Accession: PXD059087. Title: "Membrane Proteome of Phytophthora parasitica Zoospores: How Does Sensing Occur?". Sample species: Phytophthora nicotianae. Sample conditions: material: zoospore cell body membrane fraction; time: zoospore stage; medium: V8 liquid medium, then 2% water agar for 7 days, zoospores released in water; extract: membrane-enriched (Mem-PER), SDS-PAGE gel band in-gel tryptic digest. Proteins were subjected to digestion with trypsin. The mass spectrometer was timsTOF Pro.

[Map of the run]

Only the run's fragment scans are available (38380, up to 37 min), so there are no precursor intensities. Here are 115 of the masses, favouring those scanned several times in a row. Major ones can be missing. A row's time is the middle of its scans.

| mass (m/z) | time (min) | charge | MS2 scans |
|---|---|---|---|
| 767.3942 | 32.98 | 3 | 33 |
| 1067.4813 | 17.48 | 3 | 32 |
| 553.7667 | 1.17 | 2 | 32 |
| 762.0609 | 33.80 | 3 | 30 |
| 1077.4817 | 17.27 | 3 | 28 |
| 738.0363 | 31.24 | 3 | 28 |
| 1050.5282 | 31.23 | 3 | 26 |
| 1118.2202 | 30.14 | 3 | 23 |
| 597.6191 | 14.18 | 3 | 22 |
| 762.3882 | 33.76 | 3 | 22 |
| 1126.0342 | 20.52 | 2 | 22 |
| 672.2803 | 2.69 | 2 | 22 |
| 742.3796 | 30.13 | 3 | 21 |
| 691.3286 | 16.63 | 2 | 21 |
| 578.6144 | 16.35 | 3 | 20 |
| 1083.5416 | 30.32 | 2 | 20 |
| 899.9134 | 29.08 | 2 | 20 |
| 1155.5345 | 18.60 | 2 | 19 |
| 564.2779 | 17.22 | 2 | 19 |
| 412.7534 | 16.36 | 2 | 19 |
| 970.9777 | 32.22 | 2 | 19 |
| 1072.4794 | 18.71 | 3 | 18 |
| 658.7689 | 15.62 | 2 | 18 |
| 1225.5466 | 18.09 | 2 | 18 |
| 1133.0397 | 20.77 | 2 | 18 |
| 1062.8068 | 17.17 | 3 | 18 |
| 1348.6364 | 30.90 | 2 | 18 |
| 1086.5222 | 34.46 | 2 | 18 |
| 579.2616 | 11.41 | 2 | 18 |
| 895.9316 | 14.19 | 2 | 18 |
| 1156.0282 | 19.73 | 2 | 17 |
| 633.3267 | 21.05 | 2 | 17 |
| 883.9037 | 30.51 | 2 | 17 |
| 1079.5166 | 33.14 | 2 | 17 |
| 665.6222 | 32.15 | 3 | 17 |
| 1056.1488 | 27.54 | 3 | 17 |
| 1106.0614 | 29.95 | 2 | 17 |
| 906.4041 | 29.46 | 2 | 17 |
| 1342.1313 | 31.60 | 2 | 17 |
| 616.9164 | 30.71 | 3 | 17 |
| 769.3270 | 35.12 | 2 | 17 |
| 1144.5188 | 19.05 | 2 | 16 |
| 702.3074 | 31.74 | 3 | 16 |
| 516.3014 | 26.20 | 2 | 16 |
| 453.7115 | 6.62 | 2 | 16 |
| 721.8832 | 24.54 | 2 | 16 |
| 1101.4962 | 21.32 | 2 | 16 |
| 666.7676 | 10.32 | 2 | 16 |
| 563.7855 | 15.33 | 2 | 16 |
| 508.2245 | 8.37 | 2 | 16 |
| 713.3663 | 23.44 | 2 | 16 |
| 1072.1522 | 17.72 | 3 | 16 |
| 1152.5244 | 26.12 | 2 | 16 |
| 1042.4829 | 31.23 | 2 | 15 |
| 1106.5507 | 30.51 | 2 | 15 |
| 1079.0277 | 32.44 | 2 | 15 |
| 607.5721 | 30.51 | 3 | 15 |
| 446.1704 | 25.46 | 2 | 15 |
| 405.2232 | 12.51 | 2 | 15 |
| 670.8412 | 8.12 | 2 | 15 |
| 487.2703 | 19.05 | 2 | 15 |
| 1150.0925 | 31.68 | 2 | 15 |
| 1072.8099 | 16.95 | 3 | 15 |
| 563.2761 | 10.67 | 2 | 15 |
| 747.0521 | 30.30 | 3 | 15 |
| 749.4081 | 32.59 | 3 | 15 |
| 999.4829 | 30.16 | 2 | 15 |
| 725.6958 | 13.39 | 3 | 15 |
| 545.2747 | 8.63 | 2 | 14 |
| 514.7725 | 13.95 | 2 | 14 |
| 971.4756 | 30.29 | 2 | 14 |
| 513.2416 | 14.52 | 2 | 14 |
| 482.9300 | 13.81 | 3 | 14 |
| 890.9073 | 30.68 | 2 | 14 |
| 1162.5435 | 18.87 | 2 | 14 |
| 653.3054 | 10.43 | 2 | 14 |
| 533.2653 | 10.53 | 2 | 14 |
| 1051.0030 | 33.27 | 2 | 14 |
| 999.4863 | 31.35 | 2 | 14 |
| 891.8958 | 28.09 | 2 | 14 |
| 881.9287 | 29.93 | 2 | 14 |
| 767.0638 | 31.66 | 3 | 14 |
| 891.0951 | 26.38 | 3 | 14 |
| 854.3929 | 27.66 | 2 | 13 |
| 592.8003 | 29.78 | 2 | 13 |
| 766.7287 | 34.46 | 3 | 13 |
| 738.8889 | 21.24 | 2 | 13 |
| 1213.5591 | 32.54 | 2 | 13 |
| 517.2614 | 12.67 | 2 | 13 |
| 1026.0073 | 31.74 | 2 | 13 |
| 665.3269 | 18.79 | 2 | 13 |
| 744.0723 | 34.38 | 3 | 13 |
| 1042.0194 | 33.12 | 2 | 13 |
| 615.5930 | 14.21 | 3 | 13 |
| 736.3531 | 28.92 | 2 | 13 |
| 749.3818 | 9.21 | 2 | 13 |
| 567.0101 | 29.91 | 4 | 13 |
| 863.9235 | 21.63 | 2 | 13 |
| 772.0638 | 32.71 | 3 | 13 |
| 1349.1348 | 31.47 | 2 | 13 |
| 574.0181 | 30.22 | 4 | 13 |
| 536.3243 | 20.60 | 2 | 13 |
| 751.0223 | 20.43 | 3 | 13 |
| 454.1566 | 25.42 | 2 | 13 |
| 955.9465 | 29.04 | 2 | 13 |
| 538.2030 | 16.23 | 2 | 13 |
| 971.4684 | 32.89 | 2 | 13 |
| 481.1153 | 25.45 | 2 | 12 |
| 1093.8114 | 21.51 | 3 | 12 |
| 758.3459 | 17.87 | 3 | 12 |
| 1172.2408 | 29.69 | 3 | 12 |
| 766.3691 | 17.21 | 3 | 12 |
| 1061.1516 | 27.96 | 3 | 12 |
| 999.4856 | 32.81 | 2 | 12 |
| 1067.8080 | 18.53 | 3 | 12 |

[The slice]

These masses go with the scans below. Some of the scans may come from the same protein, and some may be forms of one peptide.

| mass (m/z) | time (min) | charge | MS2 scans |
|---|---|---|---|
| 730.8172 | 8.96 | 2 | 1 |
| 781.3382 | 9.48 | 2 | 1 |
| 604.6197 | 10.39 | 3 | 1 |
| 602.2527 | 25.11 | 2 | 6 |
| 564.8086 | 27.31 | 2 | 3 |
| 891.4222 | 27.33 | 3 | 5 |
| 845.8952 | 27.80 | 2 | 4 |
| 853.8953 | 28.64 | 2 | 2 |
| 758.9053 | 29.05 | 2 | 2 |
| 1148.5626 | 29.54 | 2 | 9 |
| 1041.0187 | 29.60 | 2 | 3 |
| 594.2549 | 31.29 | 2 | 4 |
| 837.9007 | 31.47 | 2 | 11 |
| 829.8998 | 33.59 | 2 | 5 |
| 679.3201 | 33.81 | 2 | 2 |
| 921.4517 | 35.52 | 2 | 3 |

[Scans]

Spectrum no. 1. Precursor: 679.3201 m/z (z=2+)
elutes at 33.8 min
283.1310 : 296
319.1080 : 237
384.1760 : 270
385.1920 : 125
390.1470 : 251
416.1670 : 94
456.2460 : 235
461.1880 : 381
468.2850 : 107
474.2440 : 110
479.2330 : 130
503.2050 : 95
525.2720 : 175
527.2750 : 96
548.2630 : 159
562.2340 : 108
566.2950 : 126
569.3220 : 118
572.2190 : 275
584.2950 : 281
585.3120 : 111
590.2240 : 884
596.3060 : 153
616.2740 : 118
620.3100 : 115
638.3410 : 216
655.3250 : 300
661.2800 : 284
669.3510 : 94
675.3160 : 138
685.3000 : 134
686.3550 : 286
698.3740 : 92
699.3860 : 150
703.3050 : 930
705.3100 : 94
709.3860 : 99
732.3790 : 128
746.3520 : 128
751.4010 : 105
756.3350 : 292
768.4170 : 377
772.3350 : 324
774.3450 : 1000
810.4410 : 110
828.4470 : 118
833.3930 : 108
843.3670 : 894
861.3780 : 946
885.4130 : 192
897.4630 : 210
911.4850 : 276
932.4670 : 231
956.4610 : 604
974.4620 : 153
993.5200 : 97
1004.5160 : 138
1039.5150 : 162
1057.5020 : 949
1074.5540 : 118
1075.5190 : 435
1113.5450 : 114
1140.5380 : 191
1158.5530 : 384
Annotated peaks: y2+ (283.1310), y3+ (384.1760), y5+ (584.2950), y6+ (655.3250), y7+ (768.4170), y8+ (897.4630), y10+ (1039.5150), b3+ (319.1080), b4+ (390.1470), b5+ (461.1880), b6+ (590.2240), b7+ (703.3050), b8+ (774.3450), b9+ (861.3780), b10+ (974.4620), b11+ (1075.5190), b6-H2O+ (572.2190), b7-H2O+ (685.3000), b8-H2O+ (756.3350), b9-H2O+ (843.3670), b10-H2O+ (956.4610), b11-H2O+ (1057.5020), b12-H2O+ (1158.5530), a6+ (562.2340), a7+ (675.3160), a8+ (746.3520)
Peptide call: SC[Carbamidomethyl]AAAELASITTY
Match probability: 99%
Also possible: none close

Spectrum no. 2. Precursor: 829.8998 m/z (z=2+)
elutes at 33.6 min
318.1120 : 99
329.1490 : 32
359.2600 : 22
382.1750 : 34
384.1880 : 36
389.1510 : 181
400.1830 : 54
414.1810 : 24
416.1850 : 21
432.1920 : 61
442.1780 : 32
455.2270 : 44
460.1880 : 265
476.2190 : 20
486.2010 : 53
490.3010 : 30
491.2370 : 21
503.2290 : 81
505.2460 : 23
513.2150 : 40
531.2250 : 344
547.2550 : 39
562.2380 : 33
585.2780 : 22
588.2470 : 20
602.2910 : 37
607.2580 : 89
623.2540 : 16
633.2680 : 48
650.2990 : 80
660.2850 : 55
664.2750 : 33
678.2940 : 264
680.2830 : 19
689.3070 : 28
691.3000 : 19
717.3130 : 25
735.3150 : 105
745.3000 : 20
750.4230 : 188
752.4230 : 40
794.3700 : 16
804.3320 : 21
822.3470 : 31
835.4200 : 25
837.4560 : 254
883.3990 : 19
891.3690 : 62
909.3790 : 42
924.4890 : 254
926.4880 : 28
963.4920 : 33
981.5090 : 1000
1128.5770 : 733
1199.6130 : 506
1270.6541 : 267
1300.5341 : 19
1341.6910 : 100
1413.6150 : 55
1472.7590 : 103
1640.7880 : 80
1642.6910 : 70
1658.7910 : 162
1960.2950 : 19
Annotated peaks: y6+ (750.4230), y7+ (837.4560), y8+ (924.4890), y9+ (981.5090), y10+ (1128.5770), y11+ (1199.6130), y12+ (1270.6541), y13+ (1341.6910), b3+ (318.1120), b4+ (389.1510), b5+ (460.1880), b6+ (531.2250), b7+ (678.2940), b8+ (735.3150), b9+ (822.3470), b10+ (909.3790), b13+ (1300.5341), b14+ (1413.6150), y9-H2O+ (963.4920), b5-H2O+ (442.1780), b6-H2O+ (513.2150), b7-H2O+ (660.2850), b9-H2O+ (804.3320), b10-H2O+ (891.3690), a5+ (432.1920), a6+ (503.2290), a7+ (650.2990), precursor+ (1658.7910), int GSSP (329.1490), int PYMI (505.2460)
Peptide call: ADMAAAFGSSPYMIVK
Match probability: 99%
Also possible: none close

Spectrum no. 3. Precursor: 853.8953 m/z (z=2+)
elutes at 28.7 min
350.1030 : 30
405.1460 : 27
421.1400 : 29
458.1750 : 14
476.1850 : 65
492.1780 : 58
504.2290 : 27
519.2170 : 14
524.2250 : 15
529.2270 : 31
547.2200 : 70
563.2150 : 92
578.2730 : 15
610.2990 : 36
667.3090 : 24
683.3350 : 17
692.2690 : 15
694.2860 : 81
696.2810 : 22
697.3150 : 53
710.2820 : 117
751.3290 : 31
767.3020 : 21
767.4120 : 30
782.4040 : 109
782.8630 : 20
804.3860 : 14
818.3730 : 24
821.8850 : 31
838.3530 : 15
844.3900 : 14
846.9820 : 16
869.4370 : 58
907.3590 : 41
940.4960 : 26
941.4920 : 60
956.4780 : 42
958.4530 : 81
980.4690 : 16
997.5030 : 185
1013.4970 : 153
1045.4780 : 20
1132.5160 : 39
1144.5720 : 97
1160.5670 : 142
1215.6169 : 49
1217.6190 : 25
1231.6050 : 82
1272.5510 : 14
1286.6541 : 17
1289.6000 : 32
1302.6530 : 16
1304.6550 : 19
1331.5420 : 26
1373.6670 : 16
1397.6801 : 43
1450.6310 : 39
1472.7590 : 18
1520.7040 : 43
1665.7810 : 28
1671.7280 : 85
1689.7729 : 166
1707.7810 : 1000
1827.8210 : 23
Annotated peaks: y6+ (782.4040), y7+ (869.4370), y8+ (956.4780), y9+ (1013.4970), y10+ (1160.5670), y11+ (1231.6050), y12+ (1302.6530), y13+ (1373.6670), y14+ (1520.7040), y15++ (818.3730), b4+ (405.1460), b5+ (476.1850), b6+ (547.2200), b7+ (694.2860), b9+ (838.3530), b5-H2O+ (458.1750), b10-H2O+ (907.3590)
Peptide call: ADM[Oxidation]AAAFGSSPYM[Dioxidation]IVK
Match probability: 85%
Also possible: none of these, 15%

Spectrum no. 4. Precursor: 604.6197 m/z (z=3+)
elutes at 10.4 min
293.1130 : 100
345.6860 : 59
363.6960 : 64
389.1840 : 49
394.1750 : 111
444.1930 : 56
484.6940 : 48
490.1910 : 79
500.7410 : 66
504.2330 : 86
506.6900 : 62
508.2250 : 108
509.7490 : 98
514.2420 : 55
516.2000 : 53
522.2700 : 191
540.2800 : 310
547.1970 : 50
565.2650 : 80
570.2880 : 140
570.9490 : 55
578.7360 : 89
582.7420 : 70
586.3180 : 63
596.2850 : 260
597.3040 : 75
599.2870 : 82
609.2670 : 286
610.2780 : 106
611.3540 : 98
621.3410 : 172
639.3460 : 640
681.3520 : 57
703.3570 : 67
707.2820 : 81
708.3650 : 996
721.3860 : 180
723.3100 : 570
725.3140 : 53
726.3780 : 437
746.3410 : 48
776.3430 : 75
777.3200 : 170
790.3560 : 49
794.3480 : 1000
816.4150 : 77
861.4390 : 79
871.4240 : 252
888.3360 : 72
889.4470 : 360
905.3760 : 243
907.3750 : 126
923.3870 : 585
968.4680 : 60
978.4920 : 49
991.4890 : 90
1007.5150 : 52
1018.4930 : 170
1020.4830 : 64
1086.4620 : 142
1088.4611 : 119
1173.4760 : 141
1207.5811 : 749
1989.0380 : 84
Annotated peaks: y3+ (394.1750), y4+ (508.2250), y5+ (609.2670), y6+ (723.3100), y7+ (794.3480), y8+ (923.3870), y9+ (1086.4620), y10+ (1173.4760), b5+ (540.2800), b6+ (639.3460), b7+ (726.3780), b7++ (363.6960), b8+ (889.4470), b9+ (1018.4930), b9++ (509.7490), y7-H2O+ (776.3430), y7-NH3+ (777.3200), y8-H2O+ (905.3760), y10-NH3++ (578.7360), b5-H2O+ (522.2700), b6-H2O+ (621.3410), b7-H2O+ (708.3650), b8-H2O+ (871.4240), b9-H2O++ (500.7410), a6+ (611.3540), int YE (293.1130)
Peptide call: HLTSTVSYEANTNSC[Carbamidomethyl]K
Match probability: 90%
Also possible: none close

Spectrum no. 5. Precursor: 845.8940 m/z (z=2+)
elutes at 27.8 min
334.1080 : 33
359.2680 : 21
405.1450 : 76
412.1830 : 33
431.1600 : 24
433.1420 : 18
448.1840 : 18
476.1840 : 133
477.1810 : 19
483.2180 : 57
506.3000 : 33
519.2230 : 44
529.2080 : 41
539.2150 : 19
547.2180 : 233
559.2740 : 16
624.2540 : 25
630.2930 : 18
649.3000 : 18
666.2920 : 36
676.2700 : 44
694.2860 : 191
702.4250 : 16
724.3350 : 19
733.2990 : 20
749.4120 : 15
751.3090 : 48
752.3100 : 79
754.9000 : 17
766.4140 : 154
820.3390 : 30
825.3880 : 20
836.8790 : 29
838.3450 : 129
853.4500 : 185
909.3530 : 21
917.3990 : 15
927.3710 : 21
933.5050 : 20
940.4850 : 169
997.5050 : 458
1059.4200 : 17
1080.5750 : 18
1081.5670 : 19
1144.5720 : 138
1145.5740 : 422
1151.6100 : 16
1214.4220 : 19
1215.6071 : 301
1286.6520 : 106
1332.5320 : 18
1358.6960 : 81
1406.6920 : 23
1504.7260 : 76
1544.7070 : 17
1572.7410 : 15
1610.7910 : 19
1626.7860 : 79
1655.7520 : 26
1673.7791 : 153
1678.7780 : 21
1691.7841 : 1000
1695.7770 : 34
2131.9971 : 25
Against scan 3, this peptide measures about 16.00 Da lighter. The peaks in common include that scan's b4+, b5+, b6+, b7+ and b9+. Shifted by that mass: scan 3's y6+ to 766.4140, y7+ to 853.4500, y8+ to 940.4850, y9+ to 997.5050, y10+ to 1144.5720.
Annotated peaks: y3+ (359.2680), y4+ (506.3000), y6+ (766.4140), y7+ (853.4500), y8+ (940.4850), y9+ (997.5050), y10+ (1144.5720), y11+ (1215.6071), y12+ (1286.6520), y14+ (1504.7260), b3+ (334.1080), b4+ (405.1450), b5+ (476.1840), b6+ (547.2180), b7+ (694.2860), b8+ (751.3090), b9+ (838.3450), b13+ (1332.5320), y6-CH4SO+ (702.4250), y9-CH4SO+ (933.5050), y10-CH4SO+ (1080.5750), y11-CH4SO+ (1151.6100), b5-CH4SO+ (412.1830), b6-CH4SO+ (483.2180), b6-H2O+ (529.2080), b7-CH4SO+ (630.2930), b7-H2O+ (676.2700), b8-H2O+ (733.2990), b9-H2O+ (820.3390), a5+ (448.1840), a6+ (519.2230), a7+ (666.2920), precursor-H2O++ (836.8790)
Peptide call: ADM[Oxidation]AAAFGSSPYM[Oxidation]IVK
Match probability: 99%
Also possible: none close

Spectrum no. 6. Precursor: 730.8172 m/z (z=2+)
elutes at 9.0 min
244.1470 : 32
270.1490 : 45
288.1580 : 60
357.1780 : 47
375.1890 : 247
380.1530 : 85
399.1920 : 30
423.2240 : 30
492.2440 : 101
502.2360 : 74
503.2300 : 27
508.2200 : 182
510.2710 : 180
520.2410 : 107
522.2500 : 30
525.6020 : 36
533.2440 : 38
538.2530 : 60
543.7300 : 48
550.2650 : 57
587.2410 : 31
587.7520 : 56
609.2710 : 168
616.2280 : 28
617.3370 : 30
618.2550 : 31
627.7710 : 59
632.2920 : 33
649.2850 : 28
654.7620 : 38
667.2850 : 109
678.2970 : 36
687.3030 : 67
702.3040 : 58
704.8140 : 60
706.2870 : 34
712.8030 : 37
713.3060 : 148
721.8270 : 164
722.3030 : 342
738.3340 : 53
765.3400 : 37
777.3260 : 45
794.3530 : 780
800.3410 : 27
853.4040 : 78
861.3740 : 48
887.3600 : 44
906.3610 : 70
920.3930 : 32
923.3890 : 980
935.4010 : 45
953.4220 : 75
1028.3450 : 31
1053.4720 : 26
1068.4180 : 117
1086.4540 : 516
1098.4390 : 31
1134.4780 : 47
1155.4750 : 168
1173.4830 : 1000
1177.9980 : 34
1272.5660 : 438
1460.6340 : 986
Relative to scan 4, the neutral mass is about 351.22 Da lighter. The peaks in common include scan 4's y4+, y5+, y7+, y8+, y9+ and y10+. Shifted by that mass: scan 4's b9+ to 667.2850 (b6+ here).
Annotated peaks: y4+ (508.2200), y5+ (609.2710), y7+ (794.3530), y8+ (923.3890), y9+ (1086.4540), y9++ (543.7300), y10+ (1173.4830), y10++ (587.2410), y11+ (1272.5660), y12++ (687.3030), b3+ (288.1580), b4+ (375.1890), b5+ (538.2530), b6+ (667.2850), b7+ (738.3340), b9+ (953.4220), y6-NH3+ (706.2870), y7-NH3+ (777.3260), y8-NH3+ (906.3610), y10-H2O+ (1155.4750), y11-H2O++ (627.7710), y12-H2O++ (678.2970), b3-H2O+ (270.1490), b4-H2O+ (357.1780), b5-H2O+ (520.2410), b6-H2O+ (649.2850), b9-H2O+ (935.4010), precursor-H2O++ (721.8270), precursor-NH3++ (722.3030), precursor+ (1460.6340)
Peptide call: STVSYEANTNSC[Carbamidomethyl]K
Match probability: 99%
Also possible: none close

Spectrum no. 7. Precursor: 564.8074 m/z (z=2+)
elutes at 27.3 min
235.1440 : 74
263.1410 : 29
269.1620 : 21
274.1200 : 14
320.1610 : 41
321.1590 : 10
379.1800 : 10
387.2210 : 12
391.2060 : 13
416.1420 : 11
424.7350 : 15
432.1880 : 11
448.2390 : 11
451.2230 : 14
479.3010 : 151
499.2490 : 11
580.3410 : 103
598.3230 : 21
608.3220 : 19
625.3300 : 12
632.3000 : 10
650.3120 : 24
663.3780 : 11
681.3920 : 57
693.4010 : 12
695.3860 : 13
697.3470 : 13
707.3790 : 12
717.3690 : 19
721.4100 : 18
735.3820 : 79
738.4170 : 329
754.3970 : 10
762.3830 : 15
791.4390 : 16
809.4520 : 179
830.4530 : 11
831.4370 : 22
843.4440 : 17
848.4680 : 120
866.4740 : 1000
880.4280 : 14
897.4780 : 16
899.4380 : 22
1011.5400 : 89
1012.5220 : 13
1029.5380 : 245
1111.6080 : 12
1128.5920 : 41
Annotated peaks: y2+ (269.1620), y4+ (479.3010), y5+ (580.3410), y6+ (681.3920), y7+ (738.4170), y8+ (809.4520), y9+ (866.4740), y10+ (1029.5380), b2+ (263.1410), b3+ (320.1610), b7+ (650.3120), y6-H2O+ (663.3780), y8-H2O+ (791.4390), y9-H2O+ (848.4680), y9-H2O++ (424.7350), y10-H2O+ (1011.5400), b7-H2O+ (632.3000), a2+ (235.1440)
Peptide call: VYGAGTTPLHL
Match probability: 99%
Also possible: none close

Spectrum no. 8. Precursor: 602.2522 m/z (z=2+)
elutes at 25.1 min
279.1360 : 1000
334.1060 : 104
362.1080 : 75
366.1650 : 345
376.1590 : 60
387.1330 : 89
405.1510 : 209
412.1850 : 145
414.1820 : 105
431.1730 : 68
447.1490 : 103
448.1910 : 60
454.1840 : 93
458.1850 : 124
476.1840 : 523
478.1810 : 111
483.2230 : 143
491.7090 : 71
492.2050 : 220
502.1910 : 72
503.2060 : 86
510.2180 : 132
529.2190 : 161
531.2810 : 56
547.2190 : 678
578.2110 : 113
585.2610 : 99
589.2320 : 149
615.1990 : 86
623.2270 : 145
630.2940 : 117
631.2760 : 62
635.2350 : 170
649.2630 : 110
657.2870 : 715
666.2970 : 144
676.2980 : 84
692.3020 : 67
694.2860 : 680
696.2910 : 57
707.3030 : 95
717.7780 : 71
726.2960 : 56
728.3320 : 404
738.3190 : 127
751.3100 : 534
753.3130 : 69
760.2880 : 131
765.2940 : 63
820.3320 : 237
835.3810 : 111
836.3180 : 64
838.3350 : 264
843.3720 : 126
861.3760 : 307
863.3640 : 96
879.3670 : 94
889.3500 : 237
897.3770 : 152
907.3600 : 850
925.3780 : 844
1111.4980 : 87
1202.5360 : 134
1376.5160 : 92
Relative to scan 5, this peptide measures about 487.28 Da lighter. Recurring here: that scan's b3+, b4+, b5+, b6+, b7+, b8+ and b9+. Shifted by that mass: scan 5's y6+ to 279.1360 (y2+ here), y7+ to 366.1650 (y3+ here), y9+ to 510.2180 (y5+ here), y10+ to 657.2870 (y6+ here), y11+ to 728.3320 (y7+ here).
Annotated peaks: y2+ (279.1360), y3+ (366.1650), y5+ (510.2180), y6+ (657.2870), y7+ (728.3320), b3+ (334.1060), b4+ (405.1510), b5+ (476.1840), b6+ (547.2190), b7+ (694.2860), b8+ (751.3100), b9+ (838.3350), b10+ (925.3780), y5-H2O+ (492.2050), b4-H2O+ (387.1330), b5-CH4SO+ (412.1850), b6-CH4SO+ (483.2230), b7-CH4SO+ (630.2940), b9-H2O+ (820.3320), b10-CH4SO+ (861.3760), b10-H2O+ (907.3600), a7+ (666.2970), a10+ (897.3770)
Peptide call: ADM[Oxidation]AAAFGSSPY
Match probability: 99%
Also possible: none close

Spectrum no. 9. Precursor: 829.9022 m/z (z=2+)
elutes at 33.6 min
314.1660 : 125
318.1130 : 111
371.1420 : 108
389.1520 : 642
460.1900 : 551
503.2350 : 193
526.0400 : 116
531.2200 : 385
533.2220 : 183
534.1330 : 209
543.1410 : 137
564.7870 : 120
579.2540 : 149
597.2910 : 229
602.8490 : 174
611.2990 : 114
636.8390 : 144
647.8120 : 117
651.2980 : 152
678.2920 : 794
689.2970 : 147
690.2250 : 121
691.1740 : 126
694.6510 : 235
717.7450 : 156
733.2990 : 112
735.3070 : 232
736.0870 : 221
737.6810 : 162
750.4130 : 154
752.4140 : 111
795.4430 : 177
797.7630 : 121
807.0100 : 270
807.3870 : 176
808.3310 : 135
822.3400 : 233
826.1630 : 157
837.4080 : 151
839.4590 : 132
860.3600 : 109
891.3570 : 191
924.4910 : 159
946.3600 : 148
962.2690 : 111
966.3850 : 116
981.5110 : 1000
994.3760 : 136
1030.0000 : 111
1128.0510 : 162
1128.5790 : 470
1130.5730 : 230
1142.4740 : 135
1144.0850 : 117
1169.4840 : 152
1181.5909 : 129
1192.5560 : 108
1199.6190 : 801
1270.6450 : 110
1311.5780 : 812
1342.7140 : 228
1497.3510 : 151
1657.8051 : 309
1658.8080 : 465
The same precursor as scan 2 and at about the same time. The peaks in common include that scan's b8+, b9+, y6+, y8+, y9+, y10+, y11+ and y12+.
Annotated peaks: y6+ (750.4130), y8+ (924.4910), y9+ (981.5110), y10+ (1128.5790), y10++ (564.7870), y11+ (1199.6190), y12+ (1270.6450), b3+ (318.1130), b4+ (389.1520), b5+ (460.1900), b6+ (531.2200), b7+ (678.2920), b8+ (735.3070), b9+ (822.3400), b12+ (1169.4840), y11-H2O+ (1181.5909), b4-H2O+ (371.1420), b10-H2O+ (891.3570)
Peptide call: ADMAAAFGSSPYMIVK
Match probability: 99%
Also possible: none close

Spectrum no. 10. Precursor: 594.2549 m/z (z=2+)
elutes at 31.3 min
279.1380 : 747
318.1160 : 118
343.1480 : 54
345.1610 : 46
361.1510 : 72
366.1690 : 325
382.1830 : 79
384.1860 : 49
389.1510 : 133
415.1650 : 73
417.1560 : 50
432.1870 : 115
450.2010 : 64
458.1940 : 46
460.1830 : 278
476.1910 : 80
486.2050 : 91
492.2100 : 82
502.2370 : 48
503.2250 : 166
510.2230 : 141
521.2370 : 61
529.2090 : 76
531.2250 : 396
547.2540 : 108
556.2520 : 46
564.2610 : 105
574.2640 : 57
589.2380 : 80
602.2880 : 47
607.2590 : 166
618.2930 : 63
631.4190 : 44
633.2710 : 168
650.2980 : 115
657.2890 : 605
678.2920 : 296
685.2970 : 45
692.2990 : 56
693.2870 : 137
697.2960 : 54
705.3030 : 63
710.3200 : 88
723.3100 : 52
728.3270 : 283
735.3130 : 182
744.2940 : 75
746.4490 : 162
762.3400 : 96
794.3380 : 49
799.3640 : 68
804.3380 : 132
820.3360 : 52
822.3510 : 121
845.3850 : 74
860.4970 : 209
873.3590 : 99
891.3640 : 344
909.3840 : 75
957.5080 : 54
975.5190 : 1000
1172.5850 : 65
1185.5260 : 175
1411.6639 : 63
Against scan 8, this peptide measures about 15.99 Da lighter. Shared peaks include that scan's y2+, y3+, y5+, y6+ and y7+. Moved by the same mass: scan 8's b3+ to 318.1160, b4+ to 389.1510, b5+ to 460.1830, b6+ to 531.2250, b7+ to 678.2920.
Annotated peaks: y2+ (279.1380), y3+ (366.1690), y5+ (510.2230), y6+ (657.2890), y7+ (728.3270), y8+ (799.3640), b3+ (318.1160), b4+ (389.1510), b5+ (460.1830), b6+ (531.2250), b7+ (678.2920), b8+ (735.3130), b9+ (822.3510), b10+ (909.3840), y5-H2O+ (492.2100), y7-H2O+ (710.3200), b9-H2O+ (804.3380), b10-H2O+ (891.3640), a7+ (650.2980), int MAAA (345.1610)
Peptide call: ADMAAAFGSSPY
Match probability: 99%
Also possible: none close

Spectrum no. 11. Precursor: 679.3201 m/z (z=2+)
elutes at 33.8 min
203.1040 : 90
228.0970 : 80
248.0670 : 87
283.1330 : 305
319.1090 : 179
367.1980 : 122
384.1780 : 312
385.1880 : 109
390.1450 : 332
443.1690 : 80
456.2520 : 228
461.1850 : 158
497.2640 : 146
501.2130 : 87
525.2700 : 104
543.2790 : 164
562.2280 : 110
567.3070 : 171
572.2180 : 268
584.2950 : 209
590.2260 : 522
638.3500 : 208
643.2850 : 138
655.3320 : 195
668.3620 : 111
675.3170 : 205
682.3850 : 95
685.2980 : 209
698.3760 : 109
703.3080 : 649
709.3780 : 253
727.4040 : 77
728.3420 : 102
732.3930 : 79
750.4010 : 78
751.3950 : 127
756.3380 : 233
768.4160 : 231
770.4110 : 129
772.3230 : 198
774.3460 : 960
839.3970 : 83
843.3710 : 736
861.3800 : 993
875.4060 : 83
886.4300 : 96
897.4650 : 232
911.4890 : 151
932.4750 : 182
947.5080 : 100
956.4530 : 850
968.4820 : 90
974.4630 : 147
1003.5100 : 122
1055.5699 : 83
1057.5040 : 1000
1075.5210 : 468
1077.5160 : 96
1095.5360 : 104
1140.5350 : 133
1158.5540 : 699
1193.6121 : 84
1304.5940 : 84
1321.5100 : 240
Same precursor as scan 1 and at about the same time. Shared peaks include scan 1's b10+, b11+, y2+, y3+, y5+, y6+, y7+ and y8+.
Annotated peaks: y2+ (283.1330), y3+ (384.1780), y4+ (497.2640), y5+ (584.2950), y6+ (655.3320), y7+ (768.4160), y8+ (897.4650), y9+ (968.4820), b2+ (248.0670), b3+ (319.1090), b4+ (390.1450), b5+ (461.1850), b6+ (590.2260), b7+ (703.3080), b8+ (774.3460), b9+ (861.3800), b10+ (974.4630), b11+ (1075.5210), y7-H2O+ (750.4010), b5-H2O+ (443.1690), b6-H2O+ (572.2180), b7-H2O+ (685.2980), b8-H2O+ (756.3380), b9-H2O+ (843.3710), b10-H2O+ (956.4530), b11-H2O+ (1057.5040), b12-H2O+ (1158.5540), a6+ (562.2280), a7+ (675.3170), int TT (203.1040)
Peptide call: SC[Carbamidomethyl]AAAELASITTY
Match probability: 99%
Also possible: none close

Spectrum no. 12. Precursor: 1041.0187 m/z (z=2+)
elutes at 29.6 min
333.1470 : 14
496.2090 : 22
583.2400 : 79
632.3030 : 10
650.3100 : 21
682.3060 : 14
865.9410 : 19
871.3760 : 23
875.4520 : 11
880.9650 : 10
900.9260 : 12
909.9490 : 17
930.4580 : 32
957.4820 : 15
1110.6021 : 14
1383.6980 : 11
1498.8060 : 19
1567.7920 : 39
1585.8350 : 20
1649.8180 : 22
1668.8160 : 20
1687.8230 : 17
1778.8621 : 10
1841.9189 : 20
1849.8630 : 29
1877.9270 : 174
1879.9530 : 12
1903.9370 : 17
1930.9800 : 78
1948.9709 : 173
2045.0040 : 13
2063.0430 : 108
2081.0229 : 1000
Annotated peaks: y3+ (333.1470), y4+ (496.2090), y5+ (583.2400), y6+ (682.3060), y18++ (909.9490), b7+ (650.3100), b11+ (1110.6021), b15+ (1498.8060), b16+ (1585.8350), b18+ (1877.9270), b19+ (1948.9709), y18-H2O++ (900.9260), b7-H2O+ (632.3030), b16-H2O+ (1567.7920), b17-H2O++ (865.9410), b18-H2O++ (930.4580), b19-H2O+ (1930.9800), precursor+ (2081.0229)
Peptide call: VYGAGTTPLHLTSTVSYEAN
Match probability: 90%
Also possible: none close

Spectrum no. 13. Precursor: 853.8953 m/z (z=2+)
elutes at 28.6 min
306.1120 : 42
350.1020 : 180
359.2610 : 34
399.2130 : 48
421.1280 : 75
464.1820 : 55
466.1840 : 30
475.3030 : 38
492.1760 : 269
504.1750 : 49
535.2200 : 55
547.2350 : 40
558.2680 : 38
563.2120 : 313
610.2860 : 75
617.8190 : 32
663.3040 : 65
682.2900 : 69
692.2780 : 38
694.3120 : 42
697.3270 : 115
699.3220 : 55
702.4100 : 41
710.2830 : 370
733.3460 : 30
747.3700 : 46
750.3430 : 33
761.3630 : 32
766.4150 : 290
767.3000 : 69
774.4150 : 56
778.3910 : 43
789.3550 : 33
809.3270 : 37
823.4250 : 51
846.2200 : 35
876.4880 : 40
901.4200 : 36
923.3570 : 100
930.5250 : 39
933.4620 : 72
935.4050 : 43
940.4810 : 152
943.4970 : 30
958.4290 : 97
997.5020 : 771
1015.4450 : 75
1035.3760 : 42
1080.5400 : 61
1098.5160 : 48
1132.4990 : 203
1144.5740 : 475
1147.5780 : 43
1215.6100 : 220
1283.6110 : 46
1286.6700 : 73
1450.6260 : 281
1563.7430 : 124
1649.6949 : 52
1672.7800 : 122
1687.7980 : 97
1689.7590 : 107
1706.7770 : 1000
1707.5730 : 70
Relative to scan 5, the neutral mass is about 16.00 Da heavier. Shared peaks include that scan's y3+, y6+, y8+, y9+, y10+ and y11+. Shifted by that mass: that scan's b3+ to 350.1020, b5+ to 492.1760, b6+ to 563.2120, b7+ to 710.2830, b8+ to 767.3000.
Annotated peaks: y3+ (359.2610), y6+ (766.4150), y8+ (940.4810), y9+ (997.5020), y10+ (1144.5740), y11+ (1215.6100), b3+ (350.1020), b5+ (492.1760), b6+ (563.2120), b7+ (710.2830), b8+ (767.3000), y8-CH4SO+ (876.4880), b7-H2O+ (692.2780), b10-H2O+ (923.3570), a5+ (464.1820), a6+ (535.2200), a7+ (682.2900), precursor+ (1706.7770), int M[Dioxidation]AA (306.1120)
Peptide call: ADM[Dioxidation]AAAFGSSPYM[Oxidation]IVK
Match probability: 85%
Also possible: none of these, 15%

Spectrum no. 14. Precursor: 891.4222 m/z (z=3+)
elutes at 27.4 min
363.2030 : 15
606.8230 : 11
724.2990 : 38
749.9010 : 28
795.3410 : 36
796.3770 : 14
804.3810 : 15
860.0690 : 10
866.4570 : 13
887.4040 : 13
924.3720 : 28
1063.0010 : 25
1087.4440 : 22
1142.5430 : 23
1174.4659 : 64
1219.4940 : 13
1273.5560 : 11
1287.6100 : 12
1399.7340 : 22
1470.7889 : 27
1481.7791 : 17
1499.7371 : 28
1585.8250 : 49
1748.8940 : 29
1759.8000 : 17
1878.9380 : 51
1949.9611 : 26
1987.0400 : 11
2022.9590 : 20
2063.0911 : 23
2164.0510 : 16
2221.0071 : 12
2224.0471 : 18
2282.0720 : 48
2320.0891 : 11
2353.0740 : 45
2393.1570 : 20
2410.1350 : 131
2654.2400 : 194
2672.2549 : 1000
Annotated peaks: y6+ (724.2990), y7+ (795.3410), y8+ (924.3720), y9+ (1087.4440), y10+ (1174.4659), y11+ (1273.5560), y18+ (2022.9590), y21+ (2282.0720), y22+ (2353.0740), y23+ (2410.1350), b14+ (1399.7340), b15++ (749.9010), b16+ (1585.8250), b17+ (1748.8940), b21+ (2164.0510), precursor+ (2672.2549)
Peptide call: VYGAGTTPLHLTSTVSYEANTN[Deamidated]SC[Carbamidomethyl]K
Match probability: 45%
Also possible: VYGAGTTPLHLTSTVSYEAN[Deamidated]TNSC[Carbamidomethyl]K, 45%; none of these, 10%
Localization is not certain.

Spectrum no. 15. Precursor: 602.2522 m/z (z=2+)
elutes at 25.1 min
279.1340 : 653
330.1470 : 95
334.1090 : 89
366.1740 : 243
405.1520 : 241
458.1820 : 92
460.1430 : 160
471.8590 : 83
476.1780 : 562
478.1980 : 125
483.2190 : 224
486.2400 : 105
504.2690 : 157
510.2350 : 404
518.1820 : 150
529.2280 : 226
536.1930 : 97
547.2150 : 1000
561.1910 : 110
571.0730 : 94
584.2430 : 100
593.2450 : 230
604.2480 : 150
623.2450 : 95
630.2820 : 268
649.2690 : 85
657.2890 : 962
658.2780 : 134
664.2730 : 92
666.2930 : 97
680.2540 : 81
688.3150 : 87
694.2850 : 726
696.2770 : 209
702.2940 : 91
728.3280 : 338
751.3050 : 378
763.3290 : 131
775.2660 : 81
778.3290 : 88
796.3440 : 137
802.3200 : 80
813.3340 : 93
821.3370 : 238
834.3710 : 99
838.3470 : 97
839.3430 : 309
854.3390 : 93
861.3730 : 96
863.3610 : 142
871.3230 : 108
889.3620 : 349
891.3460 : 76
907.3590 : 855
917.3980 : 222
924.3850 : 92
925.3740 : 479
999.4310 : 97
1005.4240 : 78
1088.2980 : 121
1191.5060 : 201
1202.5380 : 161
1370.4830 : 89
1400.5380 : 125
Same precursor as scan 8 and at about the same time. Recurring here: scan 8's b6+, b7+, b8+, b9+, b10+, y2+, y6+ and y7+.
Annotated peaks: y2+ (279.1340), y6+ (657.2890), y7+ (728.3280), b3+ (334.1090), b5+ (476.1780), b6+ (547.2150), b7+ (694.2850), b8+ (751.3050), b9+ (838.3470), b10+ (925.3740), y10-H2O+ (999.4310), b6-CH4SO+ (483.2190), b10-CH4SO+ (861.3730), b10-H2O+ (907.3590), a7+ (666.2930), precursor-H2O++ (593.2450)
Peptide call: ADM[Oxidation]AAAFGSSPY
Match probability: 99%
Also possible: none close

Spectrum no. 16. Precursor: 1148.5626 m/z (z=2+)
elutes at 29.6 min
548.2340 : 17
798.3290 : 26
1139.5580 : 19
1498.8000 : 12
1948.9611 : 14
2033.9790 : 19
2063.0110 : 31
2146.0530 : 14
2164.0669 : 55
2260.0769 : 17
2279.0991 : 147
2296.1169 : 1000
Against scan 12, this peptide measures about 215.09 Da heavier. Shared peaks include scan 12's b15+ and b19+. Moved by the same mass: that scan's y3+ to 548.2340 (y5+ here), y5+ to 798.3290 (y7+ here).
Annotated peaks: y5+ (548.2340), y7+ (798.3290), y20+ (2033.9790), b15+ (1498.8000), b19+ (1948.9611), b20+ (2063.0110), b21+ (2164.0669), b21-H2O+ (2146.0530), precursor-H2O++ (1139.5580), precursor+ (2296.1169)
Peptide call: VYGAGTTPLHLTSTVSYEANTN
Match probability: 90%
Also possible: none close

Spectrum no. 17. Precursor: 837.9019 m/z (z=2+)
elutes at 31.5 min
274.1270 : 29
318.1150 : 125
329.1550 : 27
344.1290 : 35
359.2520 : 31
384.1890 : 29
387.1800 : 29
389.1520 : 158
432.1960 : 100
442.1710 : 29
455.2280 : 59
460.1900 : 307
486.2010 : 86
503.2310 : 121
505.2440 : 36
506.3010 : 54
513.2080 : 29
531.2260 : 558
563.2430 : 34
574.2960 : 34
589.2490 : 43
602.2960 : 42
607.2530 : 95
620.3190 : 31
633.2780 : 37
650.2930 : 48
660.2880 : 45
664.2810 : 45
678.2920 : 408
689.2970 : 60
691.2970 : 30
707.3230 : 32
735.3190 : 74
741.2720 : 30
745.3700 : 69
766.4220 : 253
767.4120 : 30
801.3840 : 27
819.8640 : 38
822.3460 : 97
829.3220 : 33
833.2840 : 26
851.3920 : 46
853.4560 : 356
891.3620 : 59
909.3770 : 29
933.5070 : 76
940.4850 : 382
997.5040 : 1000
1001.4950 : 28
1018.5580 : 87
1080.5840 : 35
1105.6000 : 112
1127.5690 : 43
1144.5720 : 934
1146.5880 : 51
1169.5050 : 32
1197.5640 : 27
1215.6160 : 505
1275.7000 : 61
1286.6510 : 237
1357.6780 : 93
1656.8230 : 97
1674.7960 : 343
Relative to scan 5, this peptide measures about 15.98 Da lighter. The peaks in common include that scan's y4+, y6+, y7+, y8+, y9+, y10+, y11+ and y12+. Moved by the same mass: scan 5's b3+ to 318.1150, b4+ to 389.1520, b5+ to 460.1900, b6+ to 531.2260, b7+ to 678.2920.
Annotated peaks: y4+ (506.3010), y6+ (766.4220), y7+ (853.4560), y8+ (940.4850), y9+ (997.5040), y10+ (1144.5720), y11+ (1215.6160), y12+ (1286.6510), y13+ (1357.6780), b3+ (318.1150), b4+ (389.1520), b5+ (460.1900), b6+ (531.2260), b7+ (678.2920), b8+ (735.3190), b9+ (822.3460), b10+ (909.3770), b12+ (1169.5050), y9-CH4SO+ (933.5070), y10-CH4SO+ (1080.5840), y10-NH3+ (1127.5690), b5-H2O+ (442.1710), b6-H2O+ (513.2080), b7-H2O+ (660.2880), b10-H2O+ (891.3620), a5+ (432.1960), a6+ (503.2310), a8+ (707.3230), precursor+ (1674.7960), int PYM[Oxidation]IV (620.3190)
Peptide call: ADMAAAFGSSPYM[Oxidation]IVK
Match probability: 99%
Also possible: none close

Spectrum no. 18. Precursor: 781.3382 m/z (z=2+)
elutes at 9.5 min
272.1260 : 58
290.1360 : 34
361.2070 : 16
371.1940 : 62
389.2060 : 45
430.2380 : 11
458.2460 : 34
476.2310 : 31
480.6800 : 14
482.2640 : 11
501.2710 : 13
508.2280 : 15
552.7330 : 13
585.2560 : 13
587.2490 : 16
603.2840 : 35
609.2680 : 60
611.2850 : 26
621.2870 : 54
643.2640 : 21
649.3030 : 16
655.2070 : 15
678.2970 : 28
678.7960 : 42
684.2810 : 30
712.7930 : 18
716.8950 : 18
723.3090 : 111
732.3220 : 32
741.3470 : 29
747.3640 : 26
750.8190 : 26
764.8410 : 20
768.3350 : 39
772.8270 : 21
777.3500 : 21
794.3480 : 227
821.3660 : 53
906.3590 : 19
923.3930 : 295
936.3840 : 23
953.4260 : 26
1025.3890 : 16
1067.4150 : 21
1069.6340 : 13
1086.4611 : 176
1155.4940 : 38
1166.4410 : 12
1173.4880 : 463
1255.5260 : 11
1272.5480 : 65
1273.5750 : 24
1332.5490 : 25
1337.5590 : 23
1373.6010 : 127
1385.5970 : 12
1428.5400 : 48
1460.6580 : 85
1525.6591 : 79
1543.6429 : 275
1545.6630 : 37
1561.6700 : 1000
Against scan 6, this peptide measures about 101.04 Da heavier. Recurring here: that scan's y4+, y5+, y7+, y8+, y9+, y10+, y10++ and y11+. Moved by the same mass: scan 6's b3+ to 389.2060 (b4+ here), b4+ to 476.2310 (b5+ here), b6+ to 768.3350 (b7+ here).
Annotated peaks: y4+ (508.2280), y5+ (609.2680), y6+ (723.3090), y7+ (794.3480), y8+ (923.3930), y9+ (1086.4611), y10+ (1173.4880), y10++ (587.2490), y11+ (1272.5480), y12+ (1373.6010), y13+ (1460.6580), b3+ (290.1360), b4+ (389.2060), b5+ (476.2310), b7+ (768.3350), b9+ (953.4260), b12+ (1255.5260), y8-NH3+ (906.3590), y10-H2O+ (1155.4940), y12-H2O++ (678.2970), y12-NH3++ (678.7960), b3-H2O+ (272.1260), b4-H2O+ (371.1940), b6-H2O+ (621.2870), b8-H2O+ (821.3660), b9-NH3+ (936.3840), a4+ (361.2070), precursor-NH3++ (772.8270)
Peptide call: TSTVSYEANTNSC[Carbamidomethyl]K
Match probability: 99%
Also possible: none close

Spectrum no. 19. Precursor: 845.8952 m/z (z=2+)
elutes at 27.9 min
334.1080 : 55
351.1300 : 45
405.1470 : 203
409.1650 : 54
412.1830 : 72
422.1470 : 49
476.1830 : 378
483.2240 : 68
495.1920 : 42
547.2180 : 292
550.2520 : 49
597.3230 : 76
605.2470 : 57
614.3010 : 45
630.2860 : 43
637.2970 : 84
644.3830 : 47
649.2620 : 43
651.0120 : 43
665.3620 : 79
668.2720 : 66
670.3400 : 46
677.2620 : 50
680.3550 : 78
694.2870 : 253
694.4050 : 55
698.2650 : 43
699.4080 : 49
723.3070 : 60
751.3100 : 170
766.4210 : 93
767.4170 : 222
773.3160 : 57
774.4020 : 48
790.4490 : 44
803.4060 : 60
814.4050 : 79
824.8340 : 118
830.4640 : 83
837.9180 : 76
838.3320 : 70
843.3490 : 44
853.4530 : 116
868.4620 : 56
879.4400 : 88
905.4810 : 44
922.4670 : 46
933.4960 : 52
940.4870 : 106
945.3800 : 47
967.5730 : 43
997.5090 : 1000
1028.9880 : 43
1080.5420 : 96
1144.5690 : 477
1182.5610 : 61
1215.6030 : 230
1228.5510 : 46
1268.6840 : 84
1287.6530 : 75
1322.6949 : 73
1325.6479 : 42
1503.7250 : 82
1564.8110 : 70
The same precursor as scan 5 and at about the same time. Recurring here: scan 5's b8+, b9+, y6+, y7+, y8+, y9+, y10+ and y11+.
Annotated peaks: y6+ (766.4210), y7+ (853.4530), y8+ (940.4870), y9+ (997.5090), y10+ (1144.5690), y11+ (1215.6030), b3+ (334.1080), b4+ (405.1470), b5+ (476.1830), b6+ (547.2180), b7+ (694.2870), b8+ (751.3100), b9+ (838.3320), y8-H2O+ (922.4670), y13-H2O++ (670.3400), b5-CH4SO+ (412.1830), b6-CH4SO+ (483.2240), b7-CH4SO+ (630.2860), int SPYM[Oxidation] (495.1920)
Peptide call: ADM[Oxidation]AAAFGSSPYM[Oxidation]IVK
Match probability: 99%
Also possible: none close

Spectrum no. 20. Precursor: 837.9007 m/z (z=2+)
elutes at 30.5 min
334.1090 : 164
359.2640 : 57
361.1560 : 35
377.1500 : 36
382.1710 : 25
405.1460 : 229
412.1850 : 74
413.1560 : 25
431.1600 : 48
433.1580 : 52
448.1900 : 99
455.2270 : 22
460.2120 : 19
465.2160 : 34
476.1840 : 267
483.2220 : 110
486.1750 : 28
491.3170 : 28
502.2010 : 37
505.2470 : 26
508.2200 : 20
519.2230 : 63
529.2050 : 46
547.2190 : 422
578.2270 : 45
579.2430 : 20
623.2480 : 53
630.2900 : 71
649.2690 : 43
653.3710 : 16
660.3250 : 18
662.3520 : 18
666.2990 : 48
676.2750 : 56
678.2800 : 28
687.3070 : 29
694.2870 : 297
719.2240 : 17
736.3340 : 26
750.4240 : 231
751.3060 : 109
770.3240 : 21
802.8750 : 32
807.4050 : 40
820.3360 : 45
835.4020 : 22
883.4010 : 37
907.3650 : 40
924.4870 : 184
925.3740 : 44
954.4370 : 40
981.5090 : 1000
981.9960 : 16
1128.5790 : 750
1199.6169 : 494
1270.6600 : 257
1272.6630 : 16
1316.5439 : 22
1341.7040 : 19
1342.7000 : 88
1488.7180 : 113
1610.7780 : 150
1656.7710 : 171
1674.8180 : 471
Compared with scan 5, the neutral mass is about 15.99 Da lighter. Recurring here: scan 5's b3+, b4+, b5+, b6+, b7+, b8+ and y3+. Moved by the same mass: that scan's b13+ to 1316.5439, y6+ to 750.4240, y8+ to 924.4870, y9+ to 981.5090, y10+ to 1128.5790.
Annotated peaks: y3+ (359.2640), y5+ (653.3710), y6+ (750.4240), y8+ (924.4870), y9+ (981.5090), y10+ (1128.5790), y11+ (1199.6169), y12+ (1270.6600), y13+ (1341.7040), y14+ (1488.7180), b3+ (334.1090), b4+ (405.1460), b5+ (476.1840), b6+ (547.2190), b7+ (694.2870), b8+ (751.3060), b10+ (925.3740), b13+ (1316.5439), y13-H2O++ (662.3520), b5-CH4SO+ (412.1850), b6-CH4SO+ (483.2220), b6-H2O+ (529.2050), b7-CH4SO+ (630.2900), b7-H2O+ (676.2750), b8-CH4SO+ (687.3070), b9-H2O+ (820.3360), b10-H2O+ (907.3650), a4+ (377.1500), a5+ (448.1900), a6+ (519.2230), int M[Oxidation]AAA (361.1560), int PYMI (505.2470)
Peptide call: ADM[Oxidation]AAAFGSSPYMIVK
Match probability: 99%
Also possible: none close

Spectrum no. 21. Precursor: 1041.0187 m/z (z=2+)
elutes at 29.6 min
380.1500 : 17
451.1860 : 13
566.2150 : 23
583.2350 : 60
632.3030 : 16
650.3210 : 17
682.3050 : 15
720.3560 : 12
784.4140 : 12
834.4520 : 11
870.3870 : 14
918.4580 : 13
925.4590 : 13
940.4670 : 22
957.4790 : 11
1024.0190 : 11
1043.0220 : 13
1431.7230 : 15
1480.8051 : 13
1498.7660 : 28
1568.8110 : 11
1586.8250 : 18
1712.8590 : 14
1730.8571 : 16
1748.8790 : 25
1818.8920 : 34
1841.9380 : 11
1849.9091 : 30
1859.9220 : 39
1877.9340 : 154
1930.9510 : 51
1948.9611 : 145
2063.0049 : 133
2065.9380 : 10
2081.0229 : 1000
The same precursor as scan 12 and at about the same time. The peaks in common include that scan's b7+, b18+, b19+, y5+ and y6+.
Annotated peaks: y5+ (583.2350), y6+ (682.3050), y8+ (870.3870), y13+ (1431.7230), y18+ (1818.8920), b7+ (650.3210), b15+ (1498.7660), b17+ (1748.8790), b18+ (1877.9340), b19+ (1948.9611), y5-NH3+ (566.2150), b7-H2O+ (632.3030), b15-H2O+ (1480.8051), b16-H2O++ (784.4140), b17-H2O+ (1730.8571), b18-H2O+ (1859.9220), b19-H2O+ (1930.9510), precursor+ (2081.0229), int SYEA (451.1860)
Peptide call: VYGAGTTPLHLTSTVSYEAN
Match probability: 90%
Also possible: none close

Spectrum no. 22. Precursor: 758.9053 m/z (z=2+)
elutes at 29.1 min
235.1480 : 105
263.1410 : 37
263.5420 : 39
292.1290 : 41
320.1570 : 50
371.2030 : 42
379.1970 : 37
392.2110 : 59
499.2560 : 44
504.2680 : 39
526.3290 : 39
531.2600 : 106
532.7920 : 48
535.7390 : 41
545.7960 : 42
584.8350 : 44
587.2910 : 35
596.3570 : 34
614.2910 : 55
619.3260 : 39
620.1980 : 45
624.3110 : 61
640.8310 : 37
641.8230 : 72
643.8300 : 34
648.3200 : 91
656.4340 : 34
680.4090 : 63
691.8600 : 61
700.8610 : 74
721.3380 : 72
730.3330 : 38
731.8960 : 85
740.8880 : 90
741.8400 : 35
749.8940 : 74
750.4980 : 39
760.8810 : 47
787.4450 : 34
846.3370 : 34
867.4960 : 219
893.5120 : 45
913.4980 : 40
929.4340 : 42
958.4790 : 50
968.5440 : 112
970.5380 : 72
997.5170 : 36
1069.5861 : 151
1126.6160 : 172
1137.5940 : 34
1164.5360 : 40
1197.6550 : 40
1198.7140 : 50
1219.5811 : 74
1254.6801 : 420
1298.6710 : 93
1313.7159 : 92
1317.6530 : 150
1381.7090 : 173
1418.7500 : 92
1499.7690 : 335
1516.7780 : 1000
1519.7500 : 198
Compared with scan 7, this peptide measures about 388.20 Da heavier. The peaks in common include that scan's b2+ and b3+. Shifted by that mass: scan 7's y4+ to 867.4960 (y8+ here), y5+ to 968.5440 (y9+ here), y6+ to 1069.5861 (y10+ here), y7+ to 1126.6160 (y11+ here), y8+ to 1197.6550 (y12+ here).
Annotated peaks: y8+ (867.4960), y9+ (968.5440), y10+ (1069.5861), y11+ (1126.6160), y12+ (1197.6550), y13+ (1254.6801), b2+ (263.1410), b3+ (320.1570), b10+ (997.5170), b10++ (499.2560), b13+ (1298.6710), b6-H2O+ (531.2600), b13-H2O++ (640.8310), b14-H2O+ (1381.7090), a2+ (235.1480), precursor-H2O++ (749.8940), int YGA (292.1290)
Peptide call: VYGAGTTPLHLTSTV
Match probability: 99%
Also possible: none close

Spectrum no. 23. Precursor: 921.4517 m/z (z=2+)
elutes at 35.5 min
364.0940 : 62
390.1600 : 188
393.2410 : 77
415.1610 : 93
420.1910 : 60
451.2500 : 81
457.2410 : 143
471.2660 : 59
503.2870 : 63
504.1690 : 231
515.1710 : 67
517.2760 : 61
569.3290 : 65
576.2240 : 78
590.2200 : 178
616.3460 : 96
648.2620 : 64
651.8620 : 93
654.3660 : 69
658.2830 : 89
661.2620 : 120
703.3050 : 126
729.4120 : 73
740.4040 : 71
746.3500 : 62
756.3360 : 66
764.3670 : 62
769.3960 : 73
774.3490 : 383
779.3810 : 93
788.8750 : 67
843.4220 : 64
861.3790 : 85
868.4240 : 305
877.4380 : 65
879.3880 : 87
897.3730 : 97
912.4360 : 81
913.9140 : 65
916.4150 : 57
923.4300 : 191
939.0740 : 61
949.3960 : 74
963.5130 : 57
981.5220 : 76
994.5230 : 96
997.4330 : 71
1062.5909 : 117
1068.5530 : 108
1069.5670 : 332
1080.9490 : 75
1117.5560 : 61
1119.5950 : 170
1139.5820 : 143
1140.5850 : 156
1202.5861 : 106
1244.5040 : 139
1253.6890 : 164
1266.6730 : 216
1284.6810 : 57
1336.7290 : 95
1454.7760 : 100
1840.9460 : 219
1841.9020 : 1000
Compared with scan 1, the neutral mass is about 484.26 Da heavier. The peaks in common include scan 1's b6+, b7+, b8+ and b9+. Moved by the same mass: that scan's y3+ to 868.4240 (y8+ here), y5+ to 1068.5530 (y10+ here), y6+ to 1139.5820 (y11+ here).
Annotated peaks: y5+ (503.2870), y8+ (868.4240), y9+ (981.5220), y10+ (1068.5530), y11+ (1139.5820), b6+ (590.2200), b7+ (703.3050), b8+ (774.3490), b9+ (861.3790), y9-H2O+ (963.5130), b8-H2O+ (756.3360), a8+ (746.3500), precursor-H2O++ (912.4360), y11+ M+1 (1140.5850)
Peptide call: SC[Carbamidomethyl]AAAELASITTYLADGK
Match probability: 90%
Also possible: none close

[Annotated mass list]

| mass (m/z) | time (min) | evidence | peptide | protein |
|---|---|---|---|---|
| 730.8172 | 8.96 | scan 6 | STVSYEANTNSC[Carbamidomethyl]K | Uncharacterized protein (A0A0W8CW84) |
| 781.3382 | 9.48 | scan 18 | TSTVSYEANTNSC[Carbamidomethyl]K | Uncharacterized protein (A0A0W8CW84) |
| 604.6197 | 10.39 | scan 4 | HLTSTVSYEANTNSC[Carbamidomethyl]K | Uncharacterized protein (A0A0W8CW84) |
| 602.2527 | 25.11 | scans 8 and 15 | ADM[Oxidation]AAAFGSSPY | Uncharacterized protein (A0A0W8CW84) |
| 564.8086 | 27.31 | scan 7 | VYGAGTTPLHL | Uncharacterized protein (A0A0W8CW84) |
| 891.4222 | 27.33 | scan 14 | VYGAGTTPLHLTSTVSYEANTN[Deamidated]SC[Carbamidomethyl]K (site uncertain) | Uncharacterized protein (A0A0W8CW84) |
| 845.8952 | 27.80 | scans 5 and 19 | ADM[Oxidation]AAAFGSSPYM[Oxidation]IVK | Uncharacterized protein (A0A0W8CW84) |
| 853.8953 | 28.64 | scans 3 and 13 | ADM[Oxidation]AAAFGSSPYM[Dioxidation]IVK | Uncharacterized protein (A0A0W8CW84) |
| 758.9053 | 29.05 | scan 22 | VYGAGTTPLHLTSTV | Uncharacterized protein (A0A0W8CW84) |
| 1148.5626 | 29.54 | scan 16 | VYGAGTTPLHLTSTVSYEANTN | Uncharacterized protein (A0A0W8CW84) |
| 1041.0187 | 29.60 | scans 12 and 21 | VYGAGTTPLHLTSTVSYEAN | Uncharacterized protein (A0A0W8CW84) |
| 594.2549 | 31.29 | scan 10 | ADMAAAFGSSPY | Uncharacterized protein (A0A0W8CW84) |
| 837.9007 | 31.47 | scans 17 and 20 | ADM[Oxidation]AAAFGSSPYMIVK | Uncharacterized protein (A0A0W8CW84) |
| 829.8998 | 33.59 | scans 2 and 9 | ADMAAAFGSSPYMIVK | Uncharacterized protein (A0A0W8CW84) |
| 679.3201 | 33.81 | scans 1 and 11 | SC[Carbamidomethyl]AAAELASITTY | Uncharacterized protein (A0A0W8CW84) |
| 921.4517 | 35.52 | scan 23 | SC[Carbamidomethyl]AAAELASITTYLADGK | Uncharacterized protein (A0A0W8CW84) |

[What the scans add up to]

- Scans 1, 2, 3, 4, 5, 6, 7, 8, 9, 10, 11, 12, 13, 14, 15, 16, 17, 18, 19, 20, 21, 22 and 23: 12 peptides of Uncharacterized protein (AM587_10004340, A0A0W8CW84). These scans cover residues 1483-1507, 1572-1589 and 1711-1726 of its 3014 residues.